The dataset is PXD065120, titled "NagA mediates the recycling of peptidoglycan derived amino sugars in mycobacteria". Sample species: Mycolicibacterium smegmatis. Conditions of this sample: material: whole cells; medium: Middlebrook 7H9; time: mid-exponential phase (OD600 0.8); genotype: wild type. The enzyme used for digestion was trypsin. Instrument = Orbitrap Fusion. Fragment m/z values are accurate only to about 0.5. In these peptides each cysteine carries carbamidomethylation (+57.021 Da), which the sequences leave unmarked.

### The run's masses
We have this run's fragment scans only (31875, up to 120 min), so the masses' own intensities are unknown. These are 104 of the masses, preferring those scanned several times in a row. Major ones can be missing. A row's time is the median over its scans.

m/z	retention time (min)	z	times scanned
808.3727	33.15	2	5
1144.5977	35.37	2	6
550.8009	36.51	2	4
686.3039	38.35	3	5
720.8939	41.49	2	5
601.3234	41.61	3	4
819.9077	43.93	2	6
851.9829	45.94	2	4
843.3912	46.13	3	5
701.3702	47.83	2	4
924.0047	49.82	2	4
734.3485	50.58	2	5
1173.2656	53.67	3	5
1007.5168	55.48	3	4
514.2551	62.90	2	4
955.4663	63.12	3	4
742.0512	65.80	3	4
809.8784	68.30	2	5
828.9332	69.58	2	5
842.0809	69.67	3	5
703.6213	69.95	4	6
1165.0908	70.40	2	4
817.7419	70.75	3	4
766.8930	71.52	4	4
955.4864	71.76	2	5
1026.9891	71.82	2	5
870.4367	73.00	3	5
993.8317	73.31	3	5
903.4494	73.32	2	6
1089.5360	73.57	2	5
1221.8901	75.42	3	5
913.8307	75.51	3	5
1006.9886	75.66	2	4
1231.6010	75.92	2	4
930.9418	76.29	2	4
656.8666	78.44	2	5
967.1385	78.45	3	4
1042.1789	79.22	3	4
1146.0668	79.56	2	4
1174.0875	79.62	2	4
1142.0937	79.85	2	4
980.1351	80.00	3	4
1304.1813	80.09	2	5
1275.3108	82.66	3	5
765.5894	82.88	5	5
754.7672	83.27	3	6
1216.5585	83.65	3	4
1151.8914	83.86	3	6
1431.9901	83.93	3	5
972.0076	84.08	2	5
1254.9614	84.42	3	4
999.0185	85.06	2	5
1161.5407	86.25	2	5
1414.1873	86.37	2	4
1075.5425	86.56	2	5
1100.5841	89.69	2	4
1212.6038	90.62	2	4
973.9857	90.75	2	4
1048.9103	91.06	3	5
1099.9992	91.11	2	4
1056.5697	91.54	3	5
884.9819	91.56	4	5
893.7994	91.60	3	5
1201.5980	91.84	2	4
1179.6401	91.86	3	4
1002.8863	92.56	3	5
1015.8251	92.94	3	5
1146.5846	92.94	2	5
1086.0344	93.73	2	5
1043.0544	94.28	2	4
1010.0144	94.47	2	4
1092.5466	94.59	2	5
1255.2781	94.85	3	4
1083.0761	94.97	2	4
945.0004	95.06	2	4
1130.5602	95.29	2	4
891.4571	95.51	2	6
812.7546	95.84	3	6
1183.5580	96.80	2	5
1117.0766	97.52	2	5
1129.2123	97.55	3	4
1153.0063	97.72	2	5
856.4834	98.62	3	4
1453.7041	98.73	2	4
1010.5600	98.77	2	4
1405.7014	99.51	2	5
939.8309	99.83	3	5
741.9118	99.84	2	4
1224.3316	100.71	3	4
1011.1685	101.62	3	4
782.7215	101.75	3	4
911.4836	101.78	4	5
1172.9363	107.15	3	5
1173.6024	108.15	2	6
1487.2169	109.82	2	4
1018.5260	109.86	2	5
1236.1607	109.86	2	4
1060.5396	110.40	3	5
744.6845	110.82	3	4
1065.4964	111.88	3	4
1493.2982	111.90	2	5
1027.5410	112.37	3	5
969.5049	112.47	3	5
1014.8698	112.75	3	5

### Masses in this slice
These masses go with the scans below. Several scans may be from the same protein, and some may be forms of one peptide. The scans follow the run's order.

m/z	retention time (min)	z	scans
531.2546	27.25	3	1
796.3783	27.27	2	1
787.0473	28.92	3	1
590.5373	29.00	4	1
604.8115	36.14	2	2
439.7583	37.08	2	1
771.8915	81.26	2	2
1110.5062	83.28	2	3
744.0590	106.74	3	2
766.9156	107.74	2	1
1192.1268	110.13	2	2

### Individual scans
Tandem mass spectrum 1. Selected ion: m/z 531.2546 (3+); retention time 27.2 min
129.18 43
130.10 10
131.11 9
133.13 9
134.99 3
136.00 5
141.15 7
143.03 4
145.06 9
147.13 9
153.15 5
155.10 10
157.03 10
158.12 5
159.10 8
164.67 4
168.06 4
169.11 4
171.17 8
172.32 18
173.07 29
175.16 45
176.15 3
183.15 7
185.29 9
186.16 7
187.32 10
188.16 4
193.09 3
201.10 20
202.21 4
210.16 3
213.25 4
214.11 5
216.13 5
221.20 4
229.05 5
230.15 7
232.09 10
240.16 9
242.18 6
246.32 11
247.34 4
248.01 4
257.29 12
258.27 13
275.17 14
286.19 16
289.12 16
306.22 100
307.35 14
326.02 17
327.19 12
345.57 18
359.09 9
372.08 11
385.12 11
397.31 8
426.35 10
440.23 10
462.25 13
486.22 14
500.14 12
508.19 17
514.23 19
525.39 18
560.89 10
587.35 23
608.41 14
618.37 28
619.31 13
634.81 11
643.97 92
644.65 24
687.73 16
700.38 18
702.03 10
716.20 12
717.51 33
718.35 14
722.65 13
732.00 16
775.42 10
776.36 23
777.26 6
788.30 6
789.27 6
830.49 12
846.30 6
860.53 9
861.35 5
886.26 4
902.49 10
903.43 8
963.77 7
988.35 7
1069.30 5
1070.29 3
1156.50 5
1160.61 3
Best candidate: LSDRDEADRLDMR
Conf.: 98%
Labelled peaks:
ion	m/z
a(2)+	173.07
y(1)+	175.16
b(2)-H2O+	183.15
b(2)+	201.10
y(2)+	306.22
b(6)++	359.09
precursor-H2O+++	525.39
y(9)++	560.89
b(5)+	587.35
b(11)++	643.97
b(6)+	716.20
b(8)+	902.49

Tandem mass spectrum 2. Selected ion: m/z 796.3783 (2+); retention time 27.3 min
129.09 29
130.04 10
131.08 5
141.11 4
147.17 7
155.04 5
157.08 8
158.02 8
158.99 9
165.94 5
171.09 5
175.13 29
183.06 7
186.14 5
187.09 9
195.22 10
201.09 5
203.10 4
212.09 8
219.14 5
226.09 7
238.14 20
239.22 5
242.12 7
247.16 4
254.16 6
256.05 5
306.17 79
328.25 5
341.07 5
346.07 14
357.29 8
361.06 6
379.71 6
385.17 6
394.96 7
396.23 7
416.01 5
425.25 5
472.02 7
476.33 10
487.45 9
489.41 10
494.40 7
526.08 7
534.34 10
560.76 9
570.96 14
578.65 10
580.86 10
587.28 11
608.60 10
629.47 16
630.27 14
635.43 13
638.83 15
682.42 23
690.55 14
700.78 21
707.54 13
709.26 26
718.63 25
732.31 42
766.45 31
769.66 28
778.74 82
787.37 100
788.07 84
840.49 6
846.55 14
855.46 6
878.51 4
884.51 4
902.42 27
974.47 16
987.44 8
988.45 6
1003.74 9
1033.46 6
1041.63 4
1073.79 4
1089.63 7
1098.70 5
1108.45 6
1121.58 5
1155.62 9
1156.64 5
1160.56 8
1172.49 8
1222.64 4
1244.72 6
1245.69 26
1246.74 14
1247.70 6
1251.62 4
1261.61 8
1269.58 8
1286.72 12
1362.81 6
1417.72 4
Same neutral mass as scan 1, at another charge and at about the same time. Shared peaks include that scan's b(2)+, b(5)+, b(8)+, y(1)+, y(2)+ and y(9)++.
Best candidate: LSDRDEADRLDMR
Conf.: 99%
Labelled peaks:
ion	m/z
y(1)-H2O+	157.08
y(1)-NH3+	158.02
y(1)+	175.13
b(2)-H2O+	183.06
b(2)+	201.09
y(2)+	306.17
y(4)+	534.34
y(9)++	560.76
b(5)+	587.28
y(10)++	638.83
y(5)+	690.55
b(8)-H2O+	884.51
b(8)+	902.42
y(8)-H2O+	987.44
b(11)-NH3+	1269.58
b(11)+	1286.72
b(12)+	1417.72

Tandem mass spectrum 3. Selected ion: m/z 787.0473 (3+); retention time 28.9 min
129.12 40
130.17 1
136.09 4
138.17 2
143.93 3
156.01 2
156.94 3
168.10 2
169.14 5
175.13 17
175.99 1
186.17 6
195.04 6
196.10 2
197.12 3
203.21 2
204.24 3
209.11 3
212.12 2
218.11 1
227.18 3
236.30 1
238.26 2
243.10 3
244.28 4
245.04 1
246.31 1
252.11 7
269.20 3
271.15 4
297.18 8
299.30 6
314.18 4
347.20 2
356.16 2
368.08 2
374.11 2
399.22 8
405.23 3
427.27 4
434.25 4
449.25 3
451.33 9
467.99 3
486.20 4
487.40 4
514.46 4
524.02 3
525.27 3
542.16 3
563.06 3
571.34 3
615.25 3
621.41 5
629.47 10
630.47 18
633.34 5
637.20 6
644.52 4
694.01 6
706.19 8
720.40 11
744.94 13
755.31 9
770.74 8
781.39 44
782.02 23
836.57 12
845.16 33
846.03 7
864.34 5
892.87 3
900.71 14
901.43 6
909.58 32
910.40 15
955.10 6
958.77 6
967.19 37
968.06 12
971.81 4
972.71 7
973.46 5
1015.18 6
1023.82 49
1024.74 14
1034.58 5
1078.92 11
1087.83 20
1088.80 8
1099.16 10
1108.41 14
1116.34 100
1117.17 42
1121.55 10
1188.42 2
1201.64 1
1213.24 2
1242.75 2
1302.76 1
Best candidate: KGQLDEAETEREHANAEYLR
Conf.: 99%
Labelled peaks:
ion	m/z
immonium Y	136.09
b(2)-NH3+	169.14
y(1)+	175.13
b(2)+	186.17
y(2)-NH3+	271.15
b(3)-NH3+	297.18
b(3)+	314.18
a(4)+	399.22
b(4)+	427.27
y(3)-NH3+	434.25
y(3)+	451.33
b(5)-NH3+	525.27
b(11)++	629.47
y(5)-H2O+	633.34
b(12)++	694.01
y(12)++	744.94
precursor-H2O+++	781.39
y(7)+	836.57
y(14)++	845.16
y(15)-H2O++	900.71
y(15)++	909.58
b(17)++	955.10
y(16)++	967.19
y(8)+	973.46
y(17)++	1023.82
y(18)-H2O++ or y(18)-NH3++	1078.92
y(18)++	1087.83
y(19)++	1116.34

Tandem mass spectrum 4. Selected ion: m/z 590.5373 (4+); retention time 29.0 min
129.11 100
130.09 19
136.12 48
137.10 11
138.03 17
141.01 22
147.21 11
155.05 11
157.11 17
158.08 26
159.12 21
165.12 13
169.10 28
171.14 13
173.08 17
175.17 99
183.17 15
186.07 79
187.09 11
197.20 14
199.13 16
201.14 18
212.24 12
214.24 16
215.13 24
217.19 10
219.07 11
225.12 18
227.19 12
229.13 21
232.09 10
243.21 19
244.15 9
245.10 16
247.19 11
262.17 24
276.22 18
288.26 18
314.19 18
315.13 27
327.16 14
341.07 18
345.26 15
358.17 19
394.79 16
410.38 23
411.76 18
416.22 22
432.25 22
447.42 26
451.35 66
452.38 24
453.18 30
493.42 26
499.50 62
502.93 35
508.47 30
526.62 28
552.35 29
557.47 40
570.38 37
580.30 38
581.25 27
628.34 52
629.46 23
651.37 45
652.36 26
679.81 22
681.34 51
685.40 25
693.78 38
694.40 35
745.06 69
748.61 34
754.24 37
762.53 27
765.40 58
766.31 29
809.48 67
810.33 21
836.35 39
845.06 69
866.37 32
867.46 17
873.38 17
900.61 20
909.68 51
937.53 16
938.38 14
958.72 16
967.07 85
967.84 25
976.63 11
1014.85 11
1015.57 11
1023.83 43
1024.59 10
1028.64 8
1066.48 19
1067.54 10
Same neutral mass as scan 3, at another charge and at about the same time. Recurring here: scan 3's y(1)+, y(3)+, y(7)+, y(12)++, y(14)++, y(15)++, y(16)++ and y(17)++.
Best candidate: KGQLDEAETEREHANAEYLR
Conf.: 99%
Labelled peaks:
ion	m/z
immonium Y	136.12
y(1)-H2O+	157.11
b(2)-NH3+	169.10
y(1)+	175.17
b(2)+	186.07
b(4)++	214.24
y(2)+	288.26
b(3)+	314.19
y(3)+	451.35
y(3)+ 13C	452.38
b(15)+++	570.38
y(4)+	580.30
y(5)+	651.37
b(12)++	693.78
y(11)++	694.40
y(12)++	745.06
b(13)++	762.53
y(6)+	765.40
y(6)+ 13C	766.31
y(13)++	809.48
y(7)+	836.35
y(14)++	845.06
y(15)++	909.68
y(16)++	967.07
y(17)++	1023.83

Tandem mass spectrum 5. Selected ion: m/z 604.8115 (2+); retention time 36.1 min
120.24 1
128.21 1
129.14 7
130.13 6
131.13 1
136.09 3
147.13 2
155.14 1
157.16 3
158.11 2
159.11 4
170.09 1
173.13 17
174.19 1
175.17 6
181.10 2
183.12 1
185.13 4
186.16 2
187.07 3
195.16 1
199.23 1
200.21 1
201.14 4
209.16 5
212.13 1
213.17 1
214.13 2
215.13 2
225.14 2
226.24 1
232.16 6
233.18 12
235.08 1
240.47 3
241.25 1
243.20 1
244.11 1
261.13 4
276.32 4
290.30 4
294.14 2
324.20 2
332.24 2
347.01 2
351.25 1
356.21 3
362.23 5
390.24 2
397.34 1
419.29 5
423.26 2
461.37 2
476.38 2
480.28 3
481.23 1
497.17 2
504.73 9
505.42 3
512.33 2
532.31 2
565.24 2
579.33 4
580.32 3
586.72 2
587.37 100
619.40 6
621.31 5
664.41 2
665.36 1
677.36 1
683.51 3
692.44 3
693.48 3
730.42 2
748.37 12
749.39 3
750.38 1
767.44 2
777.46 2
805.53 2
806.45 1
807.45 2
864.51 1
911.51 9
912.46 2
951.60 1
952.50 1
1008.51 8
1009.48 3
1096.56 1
Best candidate: TVPYESLSGGAK
Conf.: 99%
Labelled peaks:
ion	m/z
y(1)-H2O+	129.14
immonium Y	136.09
y(1)+	147.13
a(2)+	173.13
y(4)+	332.24
y(5)+	419.29
y(10)++	504.73
y(7)+	619.40
y(8)+	748.37
y(8)+ 13C	749.39
y(9)+	911.51
y(9)+ 13C	912.46
y(10)+	1008.51
y(10)+ 13C	1009.48

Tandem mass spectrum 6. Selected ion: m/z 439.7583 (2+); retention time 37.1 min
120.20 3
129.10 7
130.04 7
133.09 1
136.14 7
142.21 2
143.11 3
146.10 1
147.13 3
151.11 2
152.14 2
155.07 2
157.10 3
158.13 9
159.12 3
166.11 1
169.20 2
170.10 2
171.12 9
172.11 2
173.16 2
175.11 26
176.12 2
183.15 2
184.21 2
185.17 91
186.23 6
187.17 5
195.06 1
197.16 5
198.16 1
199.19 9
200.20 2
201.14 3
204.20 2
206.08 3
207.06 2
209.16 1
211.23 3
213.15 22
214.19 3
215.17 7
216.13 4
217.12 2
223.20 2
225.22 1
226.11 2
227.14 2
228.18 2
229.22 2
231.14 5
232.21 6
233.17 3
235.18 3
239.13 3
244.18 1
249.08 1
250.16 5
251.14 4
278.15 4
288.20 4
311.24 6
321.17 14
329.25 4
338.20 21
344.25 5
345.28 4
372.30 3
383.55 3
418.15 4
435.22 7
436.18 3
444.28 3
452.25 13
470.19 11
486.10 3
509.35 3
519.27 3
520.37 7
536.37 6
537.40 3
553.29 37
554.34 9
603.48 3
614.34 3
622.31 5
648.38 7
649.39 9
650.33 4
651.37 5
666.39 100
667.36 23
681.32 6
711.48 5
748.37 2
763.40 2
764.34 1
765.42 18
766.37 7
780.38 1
Best candidate: LVLTNYR
Conf.: 99%
Labelled peaks:
ion	m/z
immonium Y	136.14
y(1)-H2O+	157.10
y(1)-NH3+	158.13
y(1)+	175.11
a(2)+	185.17
b(2)+	213.15
y(2)-NH3+	321.17
y(2)+	338.20
y(3)-NH3+	435.22
y(3)+	452.25
y(4)+	553.29
y(4)+ 13C	554.34
y(5)-H2O+	648.38
y(5)-NH3+	649.39
y(5)-NH3+ 13C	650.33
y(5)+	666.39
y(5)+ 13C	667.36
y(6)-NH3+	748.37
y(6)+	765.42
y(6)+ 13C	766.37

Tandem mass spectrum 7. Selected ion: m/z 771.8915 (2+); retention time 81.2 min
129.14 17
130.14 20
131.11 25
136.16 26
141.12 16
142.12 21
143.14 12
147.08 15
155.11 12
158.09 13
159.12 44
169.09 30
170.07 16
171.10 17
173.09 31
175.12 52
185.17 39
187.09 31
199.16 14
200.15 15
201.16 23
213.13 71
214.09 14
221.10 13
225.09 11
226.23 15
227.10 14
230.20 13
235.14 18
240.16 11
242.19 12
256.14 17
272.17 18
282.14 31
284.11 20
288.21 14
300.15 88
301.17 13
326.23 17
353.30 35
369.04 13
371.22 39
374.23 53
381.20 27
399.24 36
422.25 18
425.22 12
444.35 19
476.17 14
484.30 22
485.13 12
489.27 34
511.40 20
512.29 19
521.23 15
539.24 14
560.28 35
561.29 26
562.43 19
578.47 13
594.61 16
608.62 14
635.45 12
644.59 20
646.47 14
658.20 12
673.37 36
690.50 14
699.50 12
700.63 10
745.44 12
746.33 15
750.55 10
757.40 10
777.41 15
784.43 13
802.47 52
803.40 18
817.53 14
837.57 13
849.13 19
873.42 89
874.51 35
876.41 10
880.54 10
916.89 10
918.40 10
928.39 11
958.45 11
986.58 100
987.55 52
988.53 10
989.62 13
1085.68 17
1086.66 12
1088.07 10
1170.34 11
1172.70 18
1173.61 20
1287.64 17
Best candidate: SAPDSVLAELADAQR
Conf.: 99%
Labelled peaks:
ion	m/z
a(2)+	131.11
b(2)-H2O+	141.12
y(1)-NH3+	158.09
b(2)+	159.12
y(1)+	175.12
b(3)+	256.14
b(4)+	371.22
y(3)+	374.23
y(4)+	489.27
b(6)-H2O+	539.24
y(5)+	560.28
y(12)++	644.59
y(6)+	673.37
y(7)-H2O+	784.43
y(7)+	802.47
y(7)+ 13C	803.40
y(8)+	873.42
y(8)+ 13C	874.51
y(9)+	986.58
y(9)+ 13C	987.55
y(10)+	1085.68
y(10)+ 13C	1086.66
y(11)+	1172.70
y(12)+	1287.64

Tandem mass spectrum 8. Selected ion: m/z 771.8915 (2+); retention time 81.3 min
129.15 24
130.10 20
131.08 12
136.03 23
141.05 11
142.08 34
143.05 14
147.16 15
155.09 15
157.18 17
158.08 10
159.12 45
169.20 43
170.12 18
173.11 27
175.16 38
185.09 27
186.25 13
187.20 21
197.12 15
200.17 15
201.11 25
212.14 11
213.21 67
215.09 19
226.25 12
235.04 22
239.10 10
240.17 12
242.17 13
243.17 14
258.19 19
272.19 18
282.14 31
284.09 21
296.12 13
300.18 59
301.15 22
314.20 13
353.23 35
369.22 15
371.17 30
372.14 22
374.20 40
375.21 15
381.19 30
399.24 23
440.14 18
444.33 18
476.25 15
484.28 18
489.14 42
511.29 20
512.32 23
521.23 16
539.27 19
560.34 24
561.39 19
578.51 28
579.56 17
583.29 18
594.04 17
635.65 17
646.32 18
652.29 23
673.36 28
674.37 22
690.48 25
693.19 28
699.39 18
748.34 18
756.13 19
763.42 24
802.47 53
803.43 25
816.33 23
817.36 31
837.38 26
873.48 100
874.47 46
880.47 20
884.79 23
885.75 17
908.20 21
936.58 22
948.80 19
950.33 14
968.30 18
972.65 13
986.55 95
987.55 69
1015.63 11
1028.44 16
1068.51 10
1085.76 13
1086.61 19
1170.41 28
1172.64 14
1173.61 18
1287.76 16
Same precursor as scan 7 and at about the same time. Recurring here: that scan's y(5)+, y(6)+, y(7)+, y(8)+, y(9)+, y(10)+, y(11)+ and y(12)+.
Best candidate: SAPDSVLAELADAQR
Conf.: 99%
Labelled peaks:
ion	m/z
b(2)-H2O+	141.05
y(1)-H2O+	157.18
b(2)+	159.12
y(1)+	175.16
b(4)-H2O+	353.23
b(4)+	371.17
y(3)+	374.20
y(3)+ 13C	375.21
b(5)-H2O+	440.14
y(4)+	489.14
b(6)-H2O+	539.27
y(5)+	560.34
b(7)-H2O+	652.29
y(6)+	673.36
y(7)+	802.47
y(7)+ 13C	803.43
y(8)+	873.48
y(8)+ 13C	874.47
y(9)+	986.55
y(9)+ 13C	987.55
y(10)+	1085.76
y(11)+	1172.64
y(12)+	1287.76

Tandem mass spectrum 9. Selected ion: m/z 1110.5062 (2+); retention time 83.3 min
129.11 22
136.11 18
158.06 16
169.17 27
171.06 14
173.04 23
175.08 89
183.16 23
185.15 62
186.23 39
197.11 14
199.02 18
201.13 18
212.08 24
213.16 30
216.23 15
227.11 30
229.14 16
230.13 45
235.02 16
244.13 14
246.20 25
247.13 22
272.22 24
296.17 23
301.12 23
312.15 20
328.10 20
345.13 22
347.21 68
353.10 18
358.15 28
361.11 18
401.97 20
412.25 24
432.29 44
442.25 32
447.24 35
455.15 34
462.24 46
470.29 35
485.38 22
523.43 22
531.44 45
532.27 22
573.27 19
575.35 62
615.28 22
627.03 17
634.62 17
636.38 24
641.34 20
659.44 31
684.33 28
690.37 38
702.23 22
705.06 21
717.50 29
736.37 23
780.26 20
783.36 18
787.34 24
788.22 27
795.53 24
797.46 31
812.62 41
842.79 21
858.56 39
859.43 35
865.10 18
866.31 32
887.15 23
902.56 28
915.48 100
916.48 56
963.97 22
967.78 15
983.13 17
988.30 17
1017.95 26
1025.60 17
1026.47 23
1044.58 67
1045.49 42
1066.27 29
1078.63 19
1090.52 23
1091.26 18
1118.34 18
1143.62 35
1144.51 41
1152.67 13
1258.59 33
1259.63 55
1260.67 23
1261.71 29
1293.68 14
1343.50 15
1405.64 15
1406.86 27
Best candidate: AGQTDDGGLFDVEGPADIDTAR
Conf.: 98%
Labelled peaks:
ion	m/z
b(2)+	129.11
y(1)+	175.08
a(3)+ or y(2)-NH3+	229.14
y(2)+	246.20
y(3)+	347.21
b(4)+	358.15
b(5)-H2O+	455.15
y(4)+	462.24
y(5)+	575.35
b(8)-H2O+	684.33
y(6)+	690.37
b(8)+	702.23
a(9)+	787.34
b(9)-H2O+	797.46
y(8)+	858.56
y(9)+	915.48
y(9)+ 13C	916.48
y(10)-H2O+	1026.47
y(10)+	1044.58
y(10)+ 13C	1045.49
y(11)+	1143.62
y(12)+	1258.59
y(13)+	1405.64

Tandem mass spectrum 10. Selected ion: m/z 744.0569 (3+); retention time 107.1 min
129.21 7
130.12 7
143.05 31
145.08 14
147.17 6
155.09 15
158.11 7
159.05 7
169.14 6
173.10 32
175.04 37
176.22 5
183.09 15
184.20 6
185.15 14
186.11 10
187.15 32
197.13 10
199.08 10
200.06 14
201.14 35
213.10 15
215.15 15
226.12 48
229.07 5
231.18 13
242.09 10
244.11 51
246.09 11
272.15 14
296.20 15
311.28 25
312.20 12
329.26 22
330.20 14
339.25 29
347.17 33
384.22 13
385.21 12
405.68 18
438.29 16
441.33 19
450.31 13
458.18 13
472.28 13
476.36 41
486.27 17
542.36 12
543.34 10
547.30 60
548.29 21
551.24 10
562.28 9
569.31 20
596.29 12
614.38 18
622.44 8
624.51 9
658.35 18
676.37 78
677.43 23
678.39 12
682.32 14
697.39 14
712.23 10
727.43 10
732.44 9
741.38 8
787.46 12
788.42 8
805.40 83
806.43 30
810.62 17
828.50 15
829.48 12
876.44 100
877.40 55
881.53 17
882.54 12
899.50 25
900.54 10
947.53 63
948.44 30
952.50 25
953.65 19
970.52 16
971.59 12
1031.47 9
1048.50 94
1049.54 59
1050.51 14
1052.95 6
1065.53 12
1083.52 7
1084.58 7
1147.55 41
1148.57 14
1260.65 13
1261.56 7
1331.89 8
Best candidate: AATITELQAALVTAAEEAETAR
Conf.: 99%
Labelled peaks:
ion	m/z
b(2)+	143.05
y(1)-NH3+	158.11
y(1)+	175.04
b(3)-H2O+	226.12
y(2)-NH3+	229.07
b(3)+	244.11
y(2)+	246.09
y(3)-H2O+ or a(4)+	329.26
b(4)-H2O+	339.25
y(3)+	347.17
b(5)+ or y(4)-H2O+	458.18
y(4)+	476.36
b(11)++	542.36
y(5)+	547.30
y(5)+ 13C	548.29
b(6)-H2O+	569.31
y(6)-H2O+	658.35
y(6)+	676.37
y(6)+ 13C	677.43
y(7)+	805.40
y(7)+ 13C	806.43
b(8)+	828.50
y(8)+	876.44
y(8)+ 13C	877.40
b(9)-H2O+	881.53
b(9)-H2O+ 13C	882.54
b(9)+	899.50
b(9)+ 13C	900.54
y(9)+	947.53
y(9)+ 13C	948.44
b(10)-H2O+	952.50
b(10)-H2O+ 13C	953.65
b(10)+	970.52
b(10)+ 13C	971.59
y(10)-NH3+	1031.47
y(10)+	1048.50
y(10)+ 13C	1049.54
b(11)+	1083.52
y(11)+	1147.55
y(11)+ 13C	1148.57
y(12)+	1260.65
y(12)+ 13C	1261.56

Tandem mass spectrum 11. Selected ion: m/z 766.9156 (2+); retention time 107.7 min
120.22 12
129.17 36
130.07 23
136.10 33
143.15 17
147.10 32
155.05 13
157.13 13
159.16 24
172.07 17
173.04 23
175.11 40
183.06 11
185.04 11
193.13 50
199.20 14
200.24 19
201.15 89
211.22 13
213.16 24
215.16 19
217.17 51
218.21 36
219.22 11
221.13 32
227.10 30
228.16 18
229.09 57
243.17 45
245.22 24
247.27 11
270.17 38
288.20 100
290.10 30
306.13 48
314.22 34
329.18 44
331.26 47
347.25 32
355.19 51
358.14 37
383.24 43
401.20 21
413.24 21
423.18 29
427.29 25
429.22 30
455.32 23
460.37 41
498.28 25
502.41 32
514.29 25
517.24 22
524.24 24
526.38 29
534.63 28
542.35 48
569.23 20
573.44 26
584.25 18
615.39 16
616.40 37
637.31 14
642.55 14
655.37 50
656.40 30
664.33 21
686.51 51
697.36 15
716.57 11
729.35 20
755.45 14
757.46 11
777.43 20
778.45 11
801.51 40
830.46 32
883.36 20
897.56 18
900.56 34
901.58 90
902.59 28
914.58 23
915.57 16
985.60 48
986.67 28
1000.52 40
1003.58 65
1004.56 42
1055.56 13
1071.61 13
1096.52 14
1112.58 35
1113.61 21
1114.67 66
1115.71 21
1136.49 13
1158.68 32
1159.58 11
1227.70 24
Best candidate: SSMIEALDLLIEAK
Conf.: 99%
Labelled peaks:
ion	m/z
y(1)-H2O+	129.17
y(1)+ or a(2)+	147.10
b(2)-H2O+	157.13
b(2)+	175.11
y(2)-H2O+	200.24
y(2)+	218.21
b(3)-H2O+	288.20
b(3)+	306.13
y(3)+	347.25
b(4)-H2O+	401.20
y(4)+	460.37
y(5)+	573.44
y(6)+	686.51
y(7)+	801.51
y(8)-NH3+	897.56
y(8)+	914.58
y(8)+ 13C	915.57
y(9)+	985.60
y(9)+ 13C	986.67
b(10)-H2O+	1055.56
y(10)+	1114.67
y(10)+ 13C	1115.71
y(11)+	1227.70

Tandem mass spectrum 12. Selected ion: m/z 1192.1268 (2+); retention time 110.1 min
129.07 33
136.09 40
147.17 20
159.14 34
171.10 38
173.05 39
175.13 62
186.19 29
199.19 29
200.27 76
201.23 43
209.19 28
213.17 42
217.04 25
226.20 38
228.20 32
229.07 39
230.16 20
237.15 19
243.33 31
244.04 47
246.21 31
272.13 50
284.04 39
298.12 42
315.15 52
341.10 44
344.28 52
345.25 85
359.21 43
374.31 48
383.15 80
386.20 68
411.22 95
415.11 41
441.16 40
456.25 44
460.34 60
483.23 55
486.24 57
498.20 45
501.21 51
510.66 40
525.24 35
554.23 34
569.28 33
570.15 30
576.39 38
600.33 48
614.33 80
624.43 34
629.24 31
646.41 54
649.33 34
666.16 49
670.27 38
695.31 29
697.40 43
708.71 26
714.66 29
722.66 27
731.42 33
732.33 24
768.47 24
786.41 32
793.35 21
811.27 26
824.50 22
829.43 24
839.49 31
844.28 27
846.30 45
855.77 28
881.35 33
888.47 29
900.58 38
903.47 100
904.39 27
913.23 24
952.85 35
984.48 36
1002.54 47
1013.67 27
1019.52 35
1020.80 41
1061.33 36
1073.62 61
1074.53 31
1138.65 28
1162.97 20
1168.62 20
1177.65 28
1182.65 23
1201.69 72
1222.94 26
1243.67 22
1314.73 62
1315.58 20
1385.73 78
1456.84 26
Best candidate: LDDAQAVLTAALQAVGAESVDVAR
Conf.: 99%
Labelled peaks:
ion	m/z
y(1)+	175.13
y(2)-H2O+	228.20
b(2)+	229.07
y(2)+	246.21
b(3)+	344.28
y(3)+	345.25
b(4)+	415.11
y(4)+	460.34
b(5)-H2O+	525.24
b(6)+	614.33
y(6)+	646.41
b(7)-H2O+	695.31
y(8)-NH3+	829.43
y(9)+	903.47
y(9)+ 13C	904.39
y(10)+	1002.54
y(21)++	1020.80
y(11)+	1073.62
y(11)+ 13C	1074.53
b(12)+	1182.65
y(12)+	1201.69
y(13)+	1314.73
y(13)+ 13C	1315.58
y(14)+	1385.73
y(15)+	1456.84

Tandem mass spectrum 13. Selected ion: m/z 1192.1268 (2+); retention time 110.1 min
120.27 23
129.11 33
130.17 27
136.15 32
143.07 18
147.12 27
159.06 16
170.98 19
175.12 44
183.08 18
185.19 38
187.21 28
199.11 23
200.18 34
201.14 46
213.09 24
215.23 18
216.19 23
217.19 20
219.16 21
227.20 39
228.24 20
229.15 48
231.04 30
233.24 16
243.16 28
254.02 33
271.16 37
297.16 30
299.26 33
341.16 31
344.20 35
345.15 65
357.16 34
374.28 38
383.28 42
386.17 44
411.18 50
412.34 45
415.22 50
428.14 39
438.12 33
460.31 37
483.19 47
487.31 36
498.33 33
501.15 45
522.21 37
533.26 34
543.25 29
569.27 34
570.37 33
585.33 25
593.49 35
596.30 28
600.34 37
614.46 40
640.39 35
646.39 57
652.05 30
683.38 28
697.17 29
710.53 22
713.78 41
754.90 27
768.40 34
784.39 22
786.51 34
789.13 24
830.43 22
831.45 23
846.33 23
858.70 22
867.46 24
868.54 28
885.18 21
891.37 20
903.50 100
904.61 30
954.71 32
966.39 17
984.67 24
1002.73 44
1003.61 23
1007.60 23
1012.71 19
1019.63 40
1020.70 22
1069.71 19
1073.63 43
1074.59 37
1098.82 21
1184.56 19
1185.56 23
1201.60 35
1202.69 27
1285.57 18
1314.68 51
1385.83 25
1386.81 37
The same precursor as scan 12 and at about the same time. Shared peaks include scan 12's y(3)+, y(4)+, y(6)+, y(9)+, y(11)+, y(12)+, y(13)+ and y(14)+.
Best candidate: LDDAQAVLTAALQAVGAESVDVAR
Conf.: 99%
Labelled peaks:
ion	m/z
y(1)+	175.12
a(2)+	201.14
b(2)+	229.15
b(3)+	344.20
y(3)+	345.15
b(4)+	415.22
y(4)+	460.31
b(5)+	543.25
b(6)-H2O+	596.30
b(6)+	614.46
y(6)+	646.39
y(8)+	846.33
y(9)+	903.50
y(9)+ 13C	904.61
y(11)+	1073.63
y(11)+ 13C	1074.59
y(12)+	1201.60
y(12)+ 13C	1202.69
y(13)+	1314.68
y(14)+	1385.83

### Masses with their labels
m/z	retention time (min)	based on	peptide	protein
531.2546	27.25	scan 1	LSDRDEADRLDMR	YhaN AAA domain-containing protein (A0R266)
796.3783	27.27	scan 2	LSDRDEADRLDMR	YhaN AAA domain-containing protein (A0R266)
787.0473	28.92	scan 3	KGQLDEAETEREHANAEYLR	YhaN AAA domain-containing protein (A0R266)
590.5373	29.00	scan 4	KGQLDEAETEREHANAEYLR	YhaN AAA domain-containing protein (A0R266)
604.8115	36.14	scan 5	TVPYESLSGGAK	YhaN AAA domain-containing protein (A0R266)
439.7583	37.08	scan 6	LVLTNYR	YhaN AAA domain-containing protein (A0R266)
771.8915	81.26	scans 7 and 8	SAPDSVLAELADAQR	YhaN AAA domain-containing protein (A0R266)
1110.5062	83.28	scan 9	AGQTDDGGLFDVEGPADIDTAR	YhaN AAA domain-containing protein (A0R266)
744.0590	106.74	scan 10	AATITELQAALVTAAEEAETAR	YhaN AAA domain-containing protein (A0R266)
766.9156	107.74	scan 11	SSMIEALDLLIEAK	YhaN AAA domain-containing protein (A0R266)
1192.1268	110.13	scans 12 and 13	LDDAQAVLTAALQAVGAESVDVAR	YhaN AAA domain-containing protein (A0R266)

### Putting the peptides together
- Scans 1, 2, 3, 4, 5, 6, 7, 8, 9, 10, 11, 12 and 13: 9 peptides of YhaN AAA domain-containing protein (MSMEG_5002, A0R266). These scans cover residues 6-12, 38-51, 299-320, 354-366, 476-499, 540-561, 660-674, 706-725 and 790-801 of its 877 residues.